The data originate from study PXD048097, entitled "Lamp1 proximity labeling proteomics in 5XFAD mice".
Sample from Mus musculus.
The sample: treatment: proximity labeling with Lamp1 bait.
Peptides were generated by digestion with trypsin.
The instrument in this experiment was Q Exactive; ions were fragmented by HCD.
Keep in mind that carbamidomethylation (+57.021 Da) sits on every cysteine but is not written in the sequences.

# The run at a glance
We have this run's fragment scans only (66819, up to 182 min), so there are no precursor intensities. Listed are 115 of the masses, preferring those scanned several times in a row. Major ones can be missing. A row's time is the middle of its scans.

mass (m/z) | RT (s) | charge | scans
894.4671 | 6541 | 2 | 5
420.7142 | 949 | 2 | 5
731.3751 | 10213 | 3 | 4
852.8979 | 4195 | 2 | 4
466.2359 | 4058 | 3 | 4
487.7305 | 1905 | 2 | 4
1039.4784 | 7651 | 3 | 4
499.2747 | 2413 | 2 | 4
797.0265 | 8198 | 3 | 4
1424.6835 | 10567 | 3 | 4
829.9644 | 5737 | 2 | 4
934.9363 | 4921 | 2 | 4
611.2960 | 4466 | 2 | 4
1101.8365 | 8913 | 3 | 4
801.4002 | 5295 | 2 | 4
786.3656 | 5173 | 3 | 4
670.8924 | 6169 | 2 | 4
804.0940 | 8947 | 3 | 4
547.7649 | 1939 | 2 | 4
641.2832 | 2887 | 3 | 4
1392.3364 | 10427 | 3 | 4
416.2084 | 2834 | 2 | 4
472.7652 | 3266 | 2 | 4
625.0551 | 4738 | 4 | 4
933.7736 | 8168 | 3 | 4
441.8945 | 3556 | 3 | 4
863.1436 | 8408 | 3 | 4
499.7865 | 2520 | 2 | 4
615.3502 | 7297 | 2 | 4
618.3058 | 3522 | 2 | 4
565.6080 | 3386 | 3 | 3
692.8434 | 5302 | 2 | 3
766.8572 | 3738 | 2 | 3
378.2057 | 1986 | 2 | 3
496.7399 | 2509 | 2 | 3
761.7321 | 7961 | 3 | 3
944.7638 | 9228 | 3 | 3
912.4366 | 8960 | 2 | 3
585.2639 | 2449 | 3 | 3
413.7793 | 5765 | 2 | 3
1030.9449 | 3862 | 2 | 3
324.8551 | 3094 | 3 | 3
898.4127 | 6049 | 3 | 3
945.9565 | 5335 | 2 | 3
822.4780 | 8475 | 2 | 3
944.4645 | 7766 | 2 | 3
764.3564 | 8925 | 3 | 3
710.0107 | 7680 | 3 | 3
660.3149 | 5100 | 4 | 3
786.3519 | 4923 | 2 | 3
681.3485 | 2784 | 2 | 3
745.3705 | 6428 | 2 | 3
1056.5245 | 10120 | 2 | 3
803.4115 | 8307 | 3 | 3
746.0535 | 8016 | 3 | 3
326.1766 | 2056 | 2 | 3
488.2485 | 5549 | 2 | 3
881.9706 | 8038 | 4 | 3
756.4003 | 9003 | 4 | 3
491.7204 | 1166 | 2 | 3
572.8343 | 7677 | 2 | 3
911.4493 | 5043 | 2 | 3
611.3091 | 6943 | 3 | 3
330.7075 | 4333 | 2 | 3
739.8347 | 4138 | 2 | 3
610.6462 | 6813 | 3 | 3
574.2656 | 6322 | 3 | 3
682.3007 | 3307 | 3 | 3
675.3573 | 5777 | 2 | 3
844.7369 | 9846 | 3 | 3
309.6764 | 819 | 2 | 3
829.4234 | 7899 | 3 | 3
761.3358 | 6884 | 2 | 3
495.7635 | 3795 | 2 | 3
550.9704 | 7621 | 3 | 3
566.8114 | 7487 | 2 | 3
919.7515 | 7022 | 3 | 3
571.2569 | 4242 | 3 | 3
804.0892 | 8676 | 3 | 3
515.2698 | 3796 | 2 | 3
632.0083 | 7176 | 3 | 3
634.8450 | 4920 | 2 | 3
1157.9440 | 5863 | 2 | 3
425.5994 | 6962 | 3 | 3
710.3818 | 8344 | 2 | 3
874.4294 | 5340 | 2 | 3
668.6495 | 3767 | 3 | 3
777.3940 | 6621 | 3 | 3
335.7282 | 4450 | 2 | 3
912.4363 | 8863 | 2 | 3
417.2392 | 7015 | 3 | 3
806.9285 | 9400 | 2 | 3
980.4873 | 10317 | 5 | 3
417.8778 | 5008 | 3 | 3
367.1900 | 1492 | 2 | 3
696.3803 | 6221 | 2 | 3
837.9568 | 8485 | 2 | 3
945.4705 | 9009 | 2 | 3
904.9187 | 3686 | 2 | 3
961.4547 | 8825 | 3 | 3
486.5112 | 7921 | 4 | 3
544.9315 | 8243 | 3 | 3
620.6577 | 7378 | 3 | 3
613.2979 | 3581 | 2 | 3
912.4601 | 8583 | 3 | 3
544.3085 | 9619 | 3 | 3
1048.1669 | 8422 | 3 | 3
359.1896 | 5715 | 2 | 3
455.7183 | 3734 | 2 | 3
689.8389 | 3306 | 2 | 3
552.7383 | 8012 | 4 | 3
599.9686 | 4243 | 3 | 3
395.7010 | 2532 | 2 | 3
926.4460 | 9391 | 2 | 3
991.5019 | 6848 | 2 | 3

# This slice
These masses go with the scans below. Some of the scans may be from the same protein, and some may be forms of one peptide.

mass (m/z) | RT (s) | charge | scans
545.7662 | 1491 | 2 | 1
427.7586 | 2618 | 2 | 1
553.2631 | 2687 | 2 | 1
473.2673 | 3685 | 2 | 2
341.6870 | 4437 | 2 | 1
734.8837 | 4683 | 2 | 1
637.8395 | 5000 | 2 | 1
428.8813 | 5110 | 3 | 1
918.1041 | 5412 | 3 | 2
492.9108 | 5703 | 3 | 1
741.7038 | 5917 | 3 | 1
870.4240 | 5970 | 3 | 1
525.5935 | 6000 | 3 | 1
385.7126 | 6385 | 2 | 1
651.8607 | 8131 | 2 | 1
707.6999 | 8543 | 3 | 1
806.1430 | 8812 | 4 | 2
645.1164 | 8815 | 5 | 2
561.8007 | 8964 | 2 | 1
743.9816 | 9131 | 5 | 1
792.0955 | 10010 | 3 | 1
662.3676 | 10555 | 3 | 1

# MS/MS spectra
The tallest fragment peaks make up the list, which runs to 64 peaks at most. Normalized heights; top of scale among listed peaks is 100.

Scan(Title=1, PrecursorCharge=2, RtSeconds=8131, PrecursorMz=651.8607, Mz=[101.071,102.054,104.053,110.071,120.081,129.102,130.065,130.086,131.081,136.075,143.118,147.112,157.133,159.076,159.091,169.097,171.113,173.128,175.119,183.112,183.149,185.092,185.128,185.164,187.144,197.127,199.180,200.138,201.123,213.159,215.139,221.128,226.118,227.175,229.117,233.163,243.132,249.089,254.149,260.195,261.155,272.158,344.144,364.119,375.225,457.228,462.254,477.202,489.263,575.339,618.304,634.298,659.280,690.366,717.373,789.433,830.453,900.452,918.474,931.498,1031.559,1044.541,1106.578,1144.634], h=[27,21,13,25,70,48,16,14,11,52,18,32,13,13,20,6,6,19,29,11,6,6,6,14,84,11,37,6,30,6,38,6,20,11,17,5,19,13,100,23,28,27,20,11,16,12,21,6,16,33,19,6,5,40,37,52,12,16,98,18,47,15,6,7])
Candidates:
1) ASLIEVDLSDLK - very high
Protein: Calmodulin-regulated spectrin-associated protein 1 (Camsap1, A2AHC3)
Peaks accounted for:
147.112  y(1)
260.195  y(2)
375.225  y(3)
462.254  y(4)
575.339  y(5)
690.366  y(6)
789.433  y(7)
918.474  y(8)
1031.559  y(9)
1144.634  y(10)
159.076  b(2)
272.158  b(3)
129.102  y(1)-H2O
130.086  y(1)-NH3
254.149  b(3)-H2O
131.081  a(2)
344.144  EVD internal
457.228  IEVD internal
102.054  immonium E

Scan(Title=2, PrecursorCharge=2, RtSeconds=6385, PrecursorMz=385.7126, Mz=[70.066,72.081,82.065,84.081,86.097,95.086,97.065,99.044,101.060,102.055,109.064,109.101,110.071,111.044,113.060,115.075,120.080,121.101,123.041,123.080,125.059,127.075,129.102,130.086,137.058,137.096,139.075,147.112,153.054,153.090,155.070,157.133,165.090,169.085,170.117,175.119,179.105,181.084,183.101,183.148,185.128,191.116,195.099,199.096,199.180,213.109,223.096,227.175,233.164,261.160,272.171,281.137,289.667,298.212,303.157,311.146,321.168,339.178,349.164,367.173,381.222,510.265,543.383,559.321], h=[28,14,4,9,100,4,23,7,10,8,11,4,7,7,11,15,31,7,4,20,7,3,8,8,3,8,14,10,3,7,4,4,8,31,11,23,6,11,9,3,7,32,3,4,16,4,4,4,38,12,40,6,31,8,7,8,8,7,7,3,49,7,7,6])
Candidates: none found

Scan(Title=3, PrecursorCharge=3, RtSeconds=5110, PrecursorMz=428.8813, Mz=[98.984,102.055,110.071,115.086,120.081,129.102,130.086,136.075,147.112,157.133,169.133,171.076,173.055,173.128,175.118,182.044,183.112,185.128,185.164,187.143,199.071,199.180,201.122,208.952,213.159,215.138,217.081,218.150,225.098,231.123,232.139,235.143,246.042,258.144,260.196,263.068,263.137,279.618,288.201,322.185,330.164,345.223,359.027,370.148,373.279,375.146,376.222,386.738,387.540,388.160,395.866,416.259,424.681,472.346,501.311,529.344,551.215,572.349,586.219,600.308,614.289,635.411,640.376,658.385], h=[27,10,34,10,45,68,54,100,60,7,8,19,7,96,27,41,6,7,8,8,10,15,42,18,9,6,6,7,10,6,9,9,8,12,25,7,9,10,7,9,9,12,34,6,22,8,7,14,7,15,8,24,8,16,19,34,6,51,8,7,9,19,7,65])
Candidates:
1) DM(+15.99)YSHYVLLK - very high
Protein: Mid1-interacting protein 1 (Mid1ip1, Q9CQ20)
Peaks accounted for:
147.112  y(1)
260.196  y(2)
373.279  y(3)
187.143  y(3)++
472.346  y(4)
635.411  y(5)
386.738  y(6)++
263.068  b(2)
129.102  y(1)-H2O
130.086  y(1)-NH3
199.071  b(2)-CH4SO
586.219  b(5)-CH4SO
370.148  YSH-H2O internal
376.222  YVL internal
388.160  YSH internal
110.071  immonium H
136.075  immonium Y

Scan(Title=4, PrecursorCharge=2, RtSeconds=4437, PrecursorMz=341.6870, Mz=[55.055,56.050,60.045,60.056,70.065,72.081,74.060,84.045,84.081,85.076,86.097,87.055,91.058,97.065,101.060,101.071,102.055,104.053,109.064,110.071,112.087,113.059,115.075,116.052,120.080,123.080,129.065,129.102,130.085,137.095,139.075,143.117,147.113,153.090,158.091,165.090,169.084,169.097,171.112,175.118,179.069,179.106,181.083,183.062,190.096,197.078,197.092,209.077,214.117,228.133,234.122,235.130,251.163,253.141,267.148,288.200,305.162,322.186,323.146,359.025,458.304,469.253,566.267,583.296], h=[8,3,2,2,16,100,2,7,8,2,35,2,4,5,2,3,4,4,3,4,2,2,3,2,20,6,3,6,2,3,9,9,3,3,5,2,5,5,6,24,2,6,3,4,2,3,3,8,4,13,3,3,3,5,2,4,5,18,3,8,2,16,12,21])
Candidates:
1) VNGAGHK - moderate
Protein: Proprotein convertase subtilisin/kexin type 6 (Pcsk6, F6XJP7), if the peptide is right
Peaks accounted for:
147.113  y(1)
469.253  y(5)
235.130  y(5)++
583.296  y(6)
214.117  b(2)
129.102  y(1)-H2O
130.085  y(1)-NH3
267.148  y(2)-NH3
566.267  y(6)-NH3
197.092  b(2)-NH3
323.146  GAGH internal
72.081  immonium V
84.081  immonium K-NH3
87.055  immonium N
110.071  immonium H

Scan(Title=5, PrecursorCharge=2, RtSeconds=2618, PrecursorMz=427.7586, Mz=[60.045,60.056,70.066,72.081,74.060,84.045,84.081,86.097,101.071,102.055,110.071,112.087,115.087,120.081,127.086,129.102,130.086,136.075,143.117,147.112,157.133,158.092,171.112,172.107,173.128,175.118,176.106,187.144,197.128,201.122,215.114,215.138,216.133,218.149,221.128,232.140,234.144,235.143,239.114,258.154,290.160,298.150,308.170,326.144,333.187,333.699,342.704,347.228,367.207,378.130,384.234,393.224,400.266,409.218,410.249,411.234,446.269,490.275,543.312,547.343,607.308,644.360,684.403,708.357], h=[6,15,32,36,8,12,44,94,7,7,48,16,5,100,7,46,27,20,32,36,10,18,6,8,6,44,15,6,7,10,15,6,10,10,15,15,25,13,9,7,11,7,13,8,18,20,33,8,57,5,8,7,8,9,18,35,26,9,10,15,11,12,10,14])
Candidates:
1) GLHTVLSK - very high
Protein: Mid1-interacting protein 1 (Mid1ip1, Q9CQ20)
Peaks accounted for:
147.112  y(1)
234.144  y(2)
347.228  y(3)
547.343  y(5)
684.403  y(6)
342.704  y(6)++
171.112  b(2)
308.170  b(3)
409.218  b(4)
129.102  y(1)-H2O
130.086  y(1)-NH3
216.133  y(2)-H2O
215.138  y(4)-NH3++
333.699  y(6)-H2O++
290.160  b(3)-H2O
490.275  b(5)-H2O
143.117  a(2)
60.045  immonium S
72.081  immonium V
74.060  immonium T
84.081  immonium K-NH3
86.097  immonium L/I
110.071  immonium H

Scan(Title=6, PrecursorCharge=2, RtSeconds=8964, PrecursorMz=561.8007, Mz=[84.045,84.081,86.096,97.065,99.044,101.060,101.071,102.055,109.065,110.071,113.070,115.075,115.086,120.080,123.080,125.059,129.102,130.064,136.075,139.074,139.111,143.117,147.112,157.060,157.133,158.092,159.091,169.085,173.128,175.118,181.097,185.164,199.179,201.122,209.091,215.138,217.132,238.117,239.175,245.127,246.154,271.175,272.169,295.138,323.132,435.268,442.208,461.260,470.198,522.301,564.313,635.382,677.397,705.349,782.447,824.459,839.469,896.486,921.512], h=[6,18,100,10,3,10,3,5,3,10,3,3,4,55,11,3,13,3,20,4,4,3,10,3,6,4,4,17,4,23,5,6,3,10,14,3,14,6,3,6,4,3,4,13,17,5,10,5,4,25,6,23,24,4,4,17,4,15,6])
Candidates:
1) EPGGFLSFLR - very high
Protein: Ankyrin-1 (Ank1, Q02357)
Peaks accounted for:
175.118  y(1)
435.268  y(3)
522.301  y(4)
635.382  y(5)
782.447  y(6)
839.469  y(7)
896.486  y(8)
158.092  y(1)-NH3
271.175  y(2)-NH3
209.091  b(2)-H2O
323.132  b(4)-H2O
470.198  b(5)-H2O
102.055  a(1)
173.128  LS-CO internal
201.122  LS internal
84.045  immonium E-H2O
86.096  immonium L/I
120.080  immonium F

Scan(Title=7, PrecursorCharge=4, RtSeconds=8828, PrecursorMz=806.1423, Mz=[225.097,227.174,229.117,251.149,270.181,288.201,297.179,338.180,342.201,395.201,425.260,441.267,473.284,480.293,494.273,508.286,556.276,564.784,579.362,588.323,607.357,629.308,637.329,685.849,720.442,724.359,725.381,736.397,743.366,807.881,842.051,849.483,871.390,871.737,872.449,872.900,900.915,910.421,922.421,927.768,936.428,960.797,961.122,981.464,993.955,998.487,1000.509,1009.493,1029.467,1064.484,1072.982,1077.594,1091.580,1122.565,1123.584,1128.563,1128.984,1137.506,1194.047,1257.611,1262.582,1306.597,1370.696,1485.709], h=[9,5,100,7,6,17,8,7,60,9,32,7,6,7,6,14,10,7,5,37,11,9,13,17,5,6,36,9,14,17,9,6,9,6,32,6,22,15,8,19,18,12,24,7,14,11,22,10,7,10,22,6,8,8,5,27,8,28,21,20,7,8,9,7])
Candidates:
1) DILVGLSHLESADAGEEDLEQQFHYHLR - very high
Protein: Mid1-interacting protein 1 (Mid1ip1, Q9CQ20)
Peaks accounted for:
288.201  y(2)
425.260  y(3)
588.323  y(4)
725.381  y(5)
872.449  y(6)
1000.509  y(7)
1128.563  y(8)
564.784  y(8)++
1257.611  y(9)
629.308  y(9)++
1370.696  y(10)
685.849  y(10)++
1485.709  y(11)
743.366  y(11)++
807.881  y(12)++
900.915  y(14)++
936.428  y(15)++
993.955  y(16)++
1029.467  y(17)++
1072.982  y(18)++
1137.506  y(19)++
1194.047  y(20)++
1262.582  y(21)++
842.051  y(21)+++
927.768  y(24)+++
960.797  y(25)+++
998.487  y(26)+++
229.117  b(2)
342.201  b(3)
441.267  b(4)
1077.594  b(10)
556.276  y(8)-NH3++
1064.484  y(18)-NH3++
1128.984  y(19)-NH3++
225.097  SH internal
227.174  IL internal
251.149  HL internal
270.181  LVG internal
338.180  LSH internal
395.201  GLSH internal

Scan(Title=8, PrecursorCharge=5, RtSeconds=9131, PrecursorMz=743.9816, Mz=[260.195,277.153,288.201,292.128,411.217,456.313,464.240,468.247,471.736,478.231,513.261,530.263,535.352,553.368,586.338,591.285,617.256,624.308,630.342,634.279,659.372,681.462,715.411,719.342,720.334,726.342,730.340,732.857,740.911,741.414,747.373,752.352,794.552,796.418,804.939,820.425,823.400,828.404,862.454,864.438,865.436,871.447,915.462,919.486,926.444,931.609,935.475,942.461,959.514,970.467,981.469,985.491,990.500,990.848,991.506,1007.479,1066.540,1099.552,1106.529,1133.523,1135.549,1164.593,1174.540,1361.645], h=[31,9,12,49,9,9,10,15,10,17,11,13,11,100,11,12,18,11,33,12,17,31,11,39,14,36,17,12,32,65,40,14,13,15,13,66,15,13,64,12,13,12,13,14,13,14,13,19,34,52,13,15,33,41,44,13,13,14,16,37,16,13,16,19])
Candidates:
1) AYGLDNIPEDLRDPFYIDQYEQEHIKPPVIK - high
Protein: Calmodulin-regulated spectrin-associated protein 1 (Camsap1, A2AHC3)
Peaks accounted for:
260.195  y(2)
456.313  y(4)
553.368  y(5)
681.462  y(6)
794.552  y(7)
931.609  y(8)
659.372  y(11)++
740.911  y(12)++
804.939  y(13)++
862.454  y(14)++
990.500  y(24)+++
292.128  b(3)
634.279  b(6)
747.373  b(7)
586.338  y(10)-NH3++
796.418  y(13)-NH3++
991.506  y(16)-H2O++
617.256  b(6)-NH3
730.340  b(7)-NH3
726.342  PEDLRD internal

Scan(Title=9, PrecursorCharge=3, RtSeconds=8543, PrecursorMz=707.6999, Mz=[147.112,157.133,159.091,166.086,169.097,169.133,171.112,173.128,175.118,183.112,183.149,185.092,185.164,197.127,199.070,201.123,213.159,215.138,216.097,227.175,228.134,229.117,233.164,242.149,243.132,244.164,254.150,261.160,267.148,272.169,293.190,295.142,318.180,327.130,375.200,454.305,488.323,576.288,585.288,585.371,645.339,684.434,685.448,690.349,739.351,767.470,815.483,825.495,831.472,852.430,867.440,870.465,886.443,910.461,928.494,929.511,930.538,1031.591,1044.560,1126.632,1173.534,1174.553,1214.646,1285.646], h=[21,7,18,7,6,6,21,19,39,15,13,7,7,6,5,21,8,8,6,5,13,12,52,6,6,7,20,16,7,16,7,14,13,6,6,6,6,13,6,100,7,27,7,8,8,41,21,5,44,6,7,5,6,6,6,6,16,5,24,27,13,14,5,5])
Candidates:
1) FIGAVNNMDQTVM(+15.99)VPSLLR - very high
Protein: Mid1-interacting protein 1 (Mid1ip1, Q9CQ20)
Peaks accounted for:
175.118  y(1)
488.323  y(4)
585.371  y(5)
293.190  y(5)++
684.434  y(6)
831.472  y(7)
930.538  y(8)
1031.591  y(9)
261.160  b(2)
318.180  b(3)
1173.534  b(11)-H2O
233.164  a(2)
228.134  GAV internal
242.149  IGA internal

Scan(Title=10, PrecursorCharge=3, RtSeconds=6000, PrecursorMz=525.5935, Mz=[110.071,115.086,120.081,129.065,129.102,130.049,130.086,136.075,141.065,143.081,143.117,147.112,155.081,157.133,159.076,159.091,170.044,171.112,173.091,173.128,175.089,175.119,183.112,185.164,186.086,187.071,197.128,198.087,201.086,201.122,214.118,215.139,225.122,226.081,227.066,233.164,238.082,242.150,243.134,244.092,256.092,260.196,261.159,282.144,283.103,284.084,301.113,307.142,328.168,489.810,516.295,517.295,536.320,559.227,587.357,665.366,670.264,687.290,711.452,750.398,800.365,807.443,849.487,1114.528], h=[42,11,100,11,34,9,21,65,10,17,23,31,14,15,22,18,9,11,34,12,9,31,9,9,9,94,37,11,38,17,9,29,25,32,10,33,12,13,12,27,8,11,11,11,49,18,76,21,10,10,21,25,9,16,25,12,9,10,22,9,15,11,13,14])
Candidates:
1) AEFLGSGLLQHDCK - very high
Protein: Long-chain-fatty-acid--CoA ligase 6 (Acsl6, Q91WC3)
Peaks accounted for:
147.112  y(1)
307.142  y(2)
559.227  y(4)
687.290  y(5)
800.365  y(6)
1114.528  y(10)
201.086  b(2)
129.102  y(1)-H2O
130.086  y(1)-NH3
670.264  y(5)-NH3
173.091  a(2)
110.071  immonium H
120.081  immonium F

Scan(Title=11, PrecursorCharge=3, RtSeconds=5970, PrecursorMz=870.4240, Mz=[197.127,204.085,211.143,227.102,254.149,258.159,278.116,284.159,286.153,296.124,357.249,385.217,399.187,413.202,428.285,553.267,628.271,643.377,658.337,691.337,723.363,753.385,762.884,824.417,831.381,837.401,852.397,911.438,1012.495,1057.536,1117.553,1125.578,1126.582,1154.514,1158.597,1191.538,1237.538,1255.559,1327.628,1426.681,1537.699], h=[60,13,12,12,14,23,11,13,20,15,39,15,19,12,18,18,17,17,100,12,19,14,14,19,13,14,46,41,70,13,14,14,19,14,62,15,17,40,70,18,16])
Candidates:
1) KGIYVM(+15.99)ESDDTPVTDADLSQAPIK - high
Protein: Calmodulin-regulated spectrin-associated protein 1 (Camsap1, A2AHC3)
Peaks accounted for:
357.249  y(3)
428.285  y(4)
643.377  y(6)
1057.536  y(10)
1158.597  y(11)
1154.514  b(10)
1255.559  b(11)
628.271  b(11)++
691.337  b(6)-NH3
1237.538  b(11)-H2O
413.202  DTPV internal

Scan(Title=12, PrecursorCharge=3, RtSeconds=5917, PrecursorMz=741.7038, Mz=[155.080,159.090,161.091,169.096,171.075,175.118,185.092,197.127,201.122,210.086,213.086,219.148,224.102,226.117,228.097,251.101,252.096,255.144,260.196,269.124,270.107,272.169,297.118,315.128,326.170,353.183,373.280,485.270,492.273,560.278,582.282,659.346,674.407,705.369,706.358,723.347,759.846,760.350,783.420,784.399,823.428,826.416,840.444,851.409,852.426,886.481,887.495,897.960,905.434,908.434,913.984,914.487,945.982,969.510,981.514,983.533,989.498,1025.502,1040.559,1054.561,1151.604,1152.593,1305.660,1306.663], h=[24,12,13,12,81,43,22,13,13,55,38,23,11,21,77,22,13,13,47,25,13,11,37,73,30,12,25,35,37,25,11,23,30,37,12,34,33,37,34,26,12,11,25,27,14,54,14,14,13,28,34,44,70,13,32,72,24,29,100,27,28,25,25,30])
Candidates:
1) GSTSPDLLM(+15.99)HQGPPDTAEIIK - high
Protein: Alpha-ketoglutarate dehydrogenase component 4 (Kgd4, Q9CQX8)
Peaks accounted for:
260.196  y(2)
373.280  y(3)
674.407  y(6)
886.481  y(8)
983.533  y(9)
492.273  y(9)++
1040.559  y(10)
945.982  y(17)++
989.498  y(18)++
913.984  y(17)-CH4SO++
228.097  b(3)-H2O
315.128  b(4)-H2O
326.170  PDL internal
723.347  PDLLM(+15.99)H internal
914.487  y(17)-CH4SO++ 13C

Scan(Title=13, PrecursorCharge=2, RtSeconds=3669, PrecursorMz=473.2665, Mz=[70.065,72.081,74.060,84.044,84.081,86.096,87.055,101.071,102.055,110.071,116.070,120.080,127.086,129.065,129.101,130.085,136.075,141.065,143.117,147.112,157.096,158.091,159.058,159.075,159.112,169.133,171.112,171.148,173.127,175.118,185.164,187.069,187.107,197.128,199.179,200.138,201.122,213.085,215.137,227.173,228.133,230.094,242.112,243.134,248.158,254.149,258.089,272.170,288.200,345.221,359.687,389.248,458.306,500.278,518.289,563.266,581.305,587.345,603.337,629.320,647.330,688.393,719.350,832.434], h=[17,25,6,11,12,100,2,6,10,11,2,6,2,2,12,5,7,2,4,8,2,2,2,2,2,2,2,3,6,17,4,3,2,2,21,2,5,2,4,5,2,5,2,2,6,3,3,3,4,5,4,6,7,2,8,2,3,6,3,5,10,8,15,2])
Candidates:
1) KGLEEELK - moderate
2) IIALDGDTK - very low
Protein: Complement C4-A (C4a, A0AAQ4VMX2) (or a close relative), if the peptide is right
Fragments explained for the first candidate:
147.112  y(1)
518.289  y(4)
647.330  y(5)
129.101  y(1)-H2O
130.085  y(1)-NH3
500.278  y(4)-H2O
629.320  y(5)-H2O
84.044  immonium E-H2O
84.081  immonium K-NH3
86.096  immonium L/I
102.055  immonium E

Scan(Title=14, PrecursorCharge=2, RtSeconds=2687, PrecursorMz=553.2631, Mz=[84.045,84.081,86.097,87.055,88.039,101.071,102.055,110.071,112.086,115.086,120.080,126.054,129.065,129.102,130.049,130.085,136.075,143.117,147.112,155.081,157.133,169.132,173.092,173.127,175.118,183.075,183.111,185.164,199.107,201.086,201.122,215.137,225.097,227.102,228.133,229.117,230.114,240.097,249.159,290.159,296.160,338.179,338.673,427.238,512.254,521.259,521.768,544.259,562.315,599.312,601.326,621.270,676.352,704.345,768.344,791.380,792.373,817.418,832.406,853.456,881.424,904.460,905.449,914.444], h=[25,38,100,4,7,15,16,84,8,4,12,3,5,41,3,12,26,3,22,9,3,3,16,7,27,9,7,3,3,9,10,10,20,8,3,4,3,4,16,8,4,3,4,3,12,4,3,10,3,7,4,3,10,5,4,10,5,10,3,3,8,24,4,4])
Candidates:
1) HSLFNAM(+15.99)NR - high
Protein: Mid1-interacting protein 1 (Mid1ip1, Q9CQ20)
Peaks accounted for:
175.118  y(1)
621.270  y(5)
768.344  y(6)
881.424  y(7)
225.097  b(2)
338.179  b(3)
704.345  y(6)-CH4SO
904.460  y(8)-CH4SO
521.259  precursor-CH4SO++
544.259  precursor-H2O++
86.097  immonium L/I
87.055  immonium N
110.071  immonium H
112.086  immonium R-NH3
120.080  immonium F

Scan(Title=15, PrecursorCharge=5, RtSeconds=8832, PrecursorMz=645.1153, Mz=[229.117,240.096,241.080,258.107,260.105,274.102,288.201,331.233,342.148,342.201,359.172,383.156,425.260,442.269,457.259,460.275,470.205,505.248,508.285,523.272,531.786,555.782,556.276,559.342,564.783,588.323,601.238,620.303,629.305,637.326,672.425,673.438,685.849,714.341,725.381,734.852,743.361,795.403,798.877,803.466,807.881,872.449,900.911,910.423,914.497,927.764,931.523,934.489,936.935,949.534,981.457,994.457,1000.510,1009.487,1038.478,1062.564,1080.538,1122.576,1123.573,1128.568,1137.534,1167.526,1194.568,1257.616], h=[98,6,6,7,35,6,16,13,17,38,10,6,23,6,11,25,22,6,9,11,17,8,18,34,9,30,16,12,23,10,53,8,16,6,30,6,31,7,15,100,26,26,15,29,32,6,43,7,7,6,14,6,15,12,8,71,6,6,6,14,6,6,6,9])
The same neutral mass as scan 7, at another charge and at about the same time. Recurring here: scan 7's y(8)++, y(9), y(9)++, y(10)++, y(11)++, y(12)++, y(14)++ and y(24)+++.
Candidates:
1) DILVGLSHLESADAGEEDLEQQFHYHLR - very high
Protein: Mid1-interacting protein 1 (Mid1ip1, Q9CQ20)
Peaks accounted for:
288.201  y(2)
425.260  y(3)
588.323  y(4)
725.381  y(5)
872.449  y(6)
1000.510  y(7)
1128.568  y(8)
564.783  y(8)++
1257.616  y(9)
629.305  y(9)++
685.849  y(10)++
743.361  y(11)++
807.881  y(12)++
900.911  y(14)++
927.764  y(24)+++
229.117  b(2)
342.201  b(3)
556.276  y(8)-NH3++
620.303  y(9)-H2O++
734.852  y(11)-NH3++
798.877  y(12)-H2O++
1038.478  b(20)-H2O++
240.096  EQ-H2O internal
258.107  EQ internal
274.102  SAD internal
Likely interfering peptide: EVMQMLVELAK (2+), giving y(3) 331.233, y(4) 460.275, y(5) 559.342, y(6) 672.425, y(7) 803.466, y(8) 931.523, y(9) 1062.564

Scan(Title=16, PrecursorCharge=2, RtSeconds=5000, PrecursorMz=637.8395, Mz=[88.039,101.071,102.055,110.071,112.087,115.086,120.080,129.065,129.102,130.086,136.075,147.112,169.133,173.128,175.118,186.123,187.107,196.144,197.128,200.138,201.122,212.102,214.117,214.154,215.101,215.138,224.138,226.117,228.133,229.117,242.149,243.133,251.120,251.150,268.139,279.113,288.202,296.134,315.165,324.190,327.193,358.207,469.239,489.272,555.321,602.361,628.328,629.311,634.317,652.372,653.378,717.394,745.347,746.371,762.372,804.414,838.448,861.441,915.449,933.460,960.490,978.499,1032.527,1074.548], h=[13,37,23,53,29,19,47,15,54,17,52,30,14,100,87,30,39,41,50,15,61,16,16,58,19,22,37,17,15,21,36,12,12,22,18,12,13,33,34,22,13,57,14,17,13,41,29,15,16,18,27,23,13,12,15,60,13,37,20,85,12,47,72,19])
Candidates:
1) TVNVVQFEPNK - very high
Protein: Glycine--tRNA ligase (Gars1, Q9CZD3)
Peaks accounted for:
147.112  y(1)
358.207  y(3)
634.317  y(5)
762.372  y(6)
861.441  y(7)
1074.548  y(9)
201.122  b(2)
315.165  b(3)
129.102  y(1)-H2O
130.086  y(1)-NH3
469.239  y(4)-H2O
745.347  y(6)-NH3
173.128  a(2)
101.071  immonium Q
102.055  immonium E
120.080  immonium F

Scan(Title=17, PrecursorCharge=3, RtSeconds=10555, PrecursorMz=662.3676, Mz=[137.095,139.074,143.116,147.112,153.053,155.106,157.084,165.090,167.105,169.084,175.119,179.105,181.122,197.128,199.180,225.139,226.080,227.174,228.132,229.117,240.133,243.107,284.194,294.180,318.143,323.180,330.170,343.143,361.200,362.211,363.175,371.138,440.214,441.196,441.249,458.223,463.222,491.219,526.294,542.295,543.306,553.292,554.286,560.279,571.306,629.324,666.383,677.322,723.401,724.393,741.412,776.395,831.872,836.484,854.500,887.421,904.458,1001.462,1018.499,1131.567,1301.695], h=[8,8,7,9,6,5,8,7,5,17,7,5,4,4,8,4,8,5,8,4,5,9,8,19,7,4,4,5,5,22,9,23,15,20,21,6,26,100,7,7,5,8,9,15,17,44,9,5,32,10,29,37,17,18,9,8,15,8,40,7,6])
Candidates:
1) QTLDLLGLINQFSTFFK - high
Protein: G-protein coupled receptor 37-like 1 (Gpr37l1, Q99JG2)
Peaks accounted for:
147.112  y(1)
294.180  y(2)
441.249  y(3)
542.295  y(4)
629.324  y(5)
776.395  y(6)
904.458  y(7)
1018.499  y(8)
1131.567  y(9)
1301.695  y(11)
458.223  b(4)
571.306  b(5)
741.412  b(7)
854.500  b(8)
887.421  y(7)-NH3
1001.462  y(8)-NH3
440.214  b(4)-H2O
441.196  b(4)-NH3
553.292  b(5)-H2O
554.286  b(5)-NH3
666.383  b(6)-H2O
723.401  b(7)-H2O
724.393  b(7)-NH3
836.484  b(8)-H2O
199.180  LL-CO internal
227.174  LL internal
228.132  IN internal
229.117  LD internal
243.107  NQ internal
284.194  LLG internal

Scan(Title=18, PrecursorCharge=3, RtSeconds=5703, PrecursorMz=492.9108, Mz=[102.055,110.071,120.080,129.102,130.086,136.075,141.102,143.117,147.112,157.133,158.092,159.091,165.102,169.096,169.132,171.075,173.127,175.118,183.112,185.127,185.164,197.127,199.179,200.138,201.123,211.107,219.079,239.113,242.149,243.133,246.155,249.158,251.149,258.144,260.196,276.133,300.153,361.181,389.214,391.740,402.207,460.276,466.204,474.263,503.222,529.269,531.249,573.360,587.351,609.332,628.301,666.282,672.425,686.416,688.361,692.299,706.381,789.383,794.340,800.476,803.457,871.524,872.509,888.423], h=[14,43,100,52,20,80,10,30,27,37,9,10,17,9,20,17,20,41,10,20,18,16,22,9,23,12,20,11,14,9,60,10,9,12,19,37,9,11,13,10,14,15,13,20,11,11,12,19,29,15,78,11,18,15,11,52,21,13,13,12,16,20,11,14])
Candidates:
1) FQILEGPPESM(+15.99)GR - very high
Protein: Rab GDP dissociation inhibitor alpha (Gdi1, P50396)
Peaks accounted for:
175.118  y(1)
466.204  y(4)
692.299  y(6)
276.133  b(2)
389.214  b(3)
688.361  b(6)
158.092  y(1)-NH3
402.207  y(4)-CH4SO
531.249  y(5)-CH4SO
628.301  y(6)-CH4SO
102.055  immonium E
120.080  immonium F

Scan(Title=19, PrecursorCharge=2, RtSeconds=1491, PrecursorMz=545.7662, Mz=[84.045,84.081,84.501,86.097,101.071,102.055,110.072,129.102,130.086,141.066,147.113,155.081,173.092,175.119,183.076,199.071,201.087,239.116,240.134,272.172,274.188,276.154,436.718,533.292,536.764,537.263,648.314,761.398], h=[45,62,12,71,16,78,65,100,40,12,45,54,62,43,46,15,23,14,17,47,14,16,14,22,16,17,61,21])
Candidates:
1) EAELDEKEK - very high
Protein: Isoform 7 of Ankyrin-2 (Ank2, Q8C8R3-7)
Peaks accounted for:
147.113  y(1)
276.154  y(2)
533.292  y(4)
648.314  y(5)
761.398  y(6)
201.087  b(2)
129.102  y(1)-H2O
130.086  y(1)-NH3
436.718  y(7)-H2O++
183.076  b(2)-H2O
102.055  a(1)
173.092  a(2)
536.764  precursor-H2O++
84.045  immonium E-H2O
84.081  immonium K-NH3
86.097  immonium L/I
537.263  precursor-H2O++ 13C

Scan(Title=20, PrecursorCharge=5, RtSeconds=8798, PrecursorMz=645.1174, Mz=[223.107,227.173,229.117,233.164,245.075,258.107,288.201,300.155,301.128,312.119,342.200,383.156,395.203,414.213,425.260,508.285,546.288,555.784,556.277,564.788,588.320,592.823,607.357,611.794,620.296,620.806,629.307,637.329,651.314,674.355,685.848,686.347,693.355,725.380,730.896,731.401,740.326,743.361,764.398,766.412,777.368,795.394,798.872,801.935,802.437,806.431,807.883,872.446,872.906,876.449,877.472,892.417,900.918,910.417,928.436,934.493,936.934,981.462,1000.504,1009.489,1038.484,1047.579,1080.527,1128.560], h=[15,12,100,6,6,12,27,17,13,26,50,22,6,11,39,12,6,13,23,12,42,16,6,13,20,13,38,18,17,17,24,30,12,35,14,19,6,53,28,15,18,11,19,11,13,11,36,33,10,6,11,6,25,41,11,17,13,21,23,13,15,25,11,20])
Same precursor as scan 15. The peaks in common include that scan's y(7), y(8), y(8)++, y(9)++, y(10)++, y(11)++, y(12)++ and y(14)++.
Candidates:
1) DILVGLSHLESADAGEEDLEQQFHYHLR - very high
Protein: Mid1-interacting protein 1 (Mid1ip1, Q9CQ20)
Peaks accounted for:
288.201  y(2)
425.260  y(3)
588.320  y(4)
725.380  y(5)
872.446  y(6)
1000.504  y(7)
1128.560  y(8)
564.788  y(8)++
629.307  y(9)++
685.848  y(10)++
743.361  y(11)++
807.883  y(12)++
900.918  y(14)++
229.117  b(2)
342.200  b(3)
556.277  y(8)-NH3++
620.296  y(9)-H2O++
798.872  y(12)-H2O++
795.394  b(16)-H2O++
1038.484  b(20)-H2O++
227.173  IL internal
245.075  ED internal
258.107  EQ internal
301.128  HY internal
395.203  GLSH internal
414.213  YHL internal
686.347  y(10)++ 13C
Likely interfering peptide: EAEAAIYHLQLFEELR (3+), giving y(4) 546.288, y(5) 693.355, y(6) 806.431, y(7) 934.493, y(8) 1047.579

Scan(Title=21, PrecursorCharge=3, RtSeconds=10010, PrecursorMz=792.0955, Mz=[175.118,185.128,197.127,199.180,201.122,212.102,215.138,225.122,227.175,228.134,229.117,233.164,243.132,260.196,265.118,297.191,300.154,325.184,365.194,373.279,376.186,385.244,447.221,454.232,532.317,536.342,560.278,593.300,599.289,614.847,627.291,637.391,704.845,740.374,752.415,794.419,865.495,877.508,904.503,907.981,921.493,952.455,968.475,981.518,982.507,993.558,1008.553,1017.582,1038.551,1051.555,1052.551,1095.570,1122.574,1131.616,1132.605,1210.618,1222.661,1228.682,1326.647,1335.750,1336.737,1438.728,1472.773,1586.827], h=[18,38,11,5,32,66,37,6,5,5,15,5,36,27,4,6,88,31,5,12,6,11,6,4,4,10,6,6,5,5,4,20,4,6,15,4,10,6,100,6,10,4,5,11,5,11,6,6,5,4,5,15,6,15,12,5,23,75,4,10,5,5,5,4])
Candidates:
1) LADLFDLNHLTQQLDTYILK - very high
Protein: Kelch-like protein 22 (Klhl22, Q99JN2)
Peaks accounted for:
260.196  y(2)
373.279  y(3)
536.342  y(4)
637.391  y(5)
752.415  y(6)
865.495  y(7)
993.558  y(8)
1222.661  y(10)
1335.750  y(11)
907.981  y(15)++
981.518  y(16)++
1095.570  y(18)++
185.128  b(2)
300.154  b(3)
1122.574  y(19)-NH3++
365.194  LNH internal
376.186  DLF internal
447.221  ADLF internal

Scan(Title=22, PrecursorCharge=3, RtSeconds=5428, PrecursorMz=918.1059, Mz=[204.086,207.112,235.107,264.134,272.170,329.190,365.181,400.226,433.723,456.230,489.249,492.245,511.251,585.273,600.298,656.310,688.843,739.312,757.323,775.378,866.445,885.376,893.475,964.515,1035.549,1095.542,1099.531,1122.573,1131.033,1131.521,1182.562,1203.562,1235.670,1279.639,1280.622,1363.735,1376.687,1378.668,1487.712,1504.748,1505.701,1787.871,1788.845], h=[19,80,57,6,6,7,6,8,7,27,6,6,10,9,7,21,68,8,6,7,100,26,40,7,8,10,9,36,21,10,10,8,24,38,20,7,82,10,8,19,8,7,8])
Candidates:
1) SFLGSPAAM(+15.99)SPADQPPSTQPLAEGSHR - high
Protein: Calmodulin-regulated spectrin-associated protein 1 (Camsap1, A2AHC3)
Peaks accounted for:
456.230  y(4)
585.273  y(5)
656.310  y(6)
866.445  y(8)
433.723  y(8)++
1095.542  y(10)
1279.639  y(12)
1376.687  y(13)
688.843  y(13)++
1504.748  y(14)
1787.871  y(17)
1131.033  y(22)++
235.107  b(2)
492.245  b(5)
1487.712  y(14)-NH3
207.112  a(2)
511.251  PPSTQ internal

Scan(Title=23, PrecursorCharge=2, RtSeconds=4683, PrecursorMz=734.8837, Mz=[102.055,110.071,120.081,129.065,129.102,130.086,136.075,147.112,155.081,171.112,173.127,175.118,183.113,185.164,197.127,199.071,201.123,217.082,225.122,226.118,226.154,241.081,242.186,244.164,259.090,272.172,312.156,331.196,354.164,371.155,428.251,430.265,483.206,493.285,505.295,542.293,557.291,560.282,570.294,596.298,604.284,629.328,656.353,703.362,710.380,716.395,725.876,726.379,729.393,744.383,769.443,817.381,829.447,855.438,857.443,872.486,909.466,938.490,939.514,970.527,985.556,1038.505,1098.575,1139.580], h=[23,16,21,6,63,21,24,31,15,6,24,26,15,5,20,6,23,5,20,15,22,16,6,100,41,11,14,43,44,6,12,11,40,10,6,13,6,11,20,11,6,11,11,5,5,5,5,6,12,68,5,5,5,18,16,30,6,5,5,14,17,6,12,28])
Candidates:
1) LSEPGTDLVEPSPK - very high
Protein: PDZ domain-containing protein 8 (Pdzd8, B9EJ80)
Peaks accounted for:
147.112  y(1)
244.164  y(2)
331.196  y(3)
428.251  y(4)
557.291  y(5)
656.353  y(6)
769.443  y(7)
1139.580  y(11)
570.294  y(11)++
201.123  b(2)
129.102  y(1)-H2O
130.086  y(1)-NH3
226.154  y(2)-H2O
183.113  b(2)-H2O
312.156  b(3)-H2O
173.127  a(2)
725.876  precursor-H2O++
371.155  SEPG internal
102.055  immonium E
726.379  precursor-H2O++ 13C

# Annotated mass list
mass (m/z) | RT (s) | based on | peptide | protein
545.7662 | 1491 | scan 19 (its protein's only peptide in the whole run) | EAELDEKEK | Ank2 (rests on one peptide)
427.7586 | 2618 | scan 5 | GLHTVLSK | Mid1ip1
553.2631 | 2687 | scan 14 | HSLFNAM(+15.99)NR | Mid1ip1
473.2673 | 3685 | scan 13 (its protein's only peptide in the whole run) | KGLEEELK (uncertain) | C4a (or a close relative), if the peptide is right (rests on one peptide)
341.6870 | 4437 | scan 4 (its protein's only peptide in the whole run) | VNGAGHK (uncertain) | Pcsk6, if the peptide is right (rests on one peptide)
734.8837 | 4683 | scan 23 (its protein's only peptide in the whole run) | LSEPGTDLVEPSPK | Pdzd8 (rests on one peptide)
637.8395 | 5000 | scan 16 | TVNVVQFEPNK | Gars1
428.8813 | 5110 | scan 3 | DM(+15.99)YSHYVLLK | Mid1ip1
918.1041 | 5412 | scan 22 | SFLGSPAAM(+15.99)SPADQPPSTQPLAEGSHR | Camsap1
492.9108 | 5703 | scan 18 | FQILEGPPESM(+15.99)GR | Gdi1
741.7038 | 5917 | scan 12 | GSTSPDLLM(+15.99)HQGPPDTAEIIK | Kgd4
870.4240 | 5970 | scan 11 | KGIYVM(+15.99)ESDDTPVTDADLSQAPIK | Camsap1
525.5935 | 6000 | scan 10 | AEFLGSGLLQHDCK | Acsl6
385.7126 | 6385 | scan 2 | unassigned | -
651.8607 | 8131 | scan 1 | ASLIEVDLSDLK | Camsap1
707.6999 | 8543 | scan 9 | FIGAVNNMDQTVM(+15.99)VPSLLR | Mid1ip1
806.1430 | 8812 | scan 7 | DILVGLSHLESADAGEEDLEQQFHYHLR | Mid1ip1
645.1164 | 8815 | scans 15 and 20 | DILVGLSHLESADAGEEDLEQQFHYHLR | Mid1ip1
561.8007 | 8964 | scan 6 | EPGGFLSFLR | Ank1
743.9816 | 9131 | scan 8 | AYGLDNIPEDLRDPFYIDQYEQEHIKPPVIK | Camsap1
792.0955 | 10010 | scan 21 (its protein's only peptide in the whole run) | LADLFDLNHLTQQLDTYILK | Klhl22 (rests on one peptide)
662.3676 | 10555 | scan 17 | QTLDLLGLINQFSTFFK | Gpr37l1

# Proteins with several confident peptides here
- Scans 1, 8, 11 and 22: 4 peptides of Calmodulin-regulated spectrin-associated protein 1 (Camsap1, A2AHC3). These scans cover residues 49-79, 116-139, 370-396 and 1212-1223 of its 1581 residues.
- Scans 3, 5, 7, 9, 14, 15 and 20: 5 peptides of Mid1-interacting protein 1 (Mid1ip1, Q9CQ20). These scans cover residues 12-39, 85-94 and 124-159 of its 182 residues.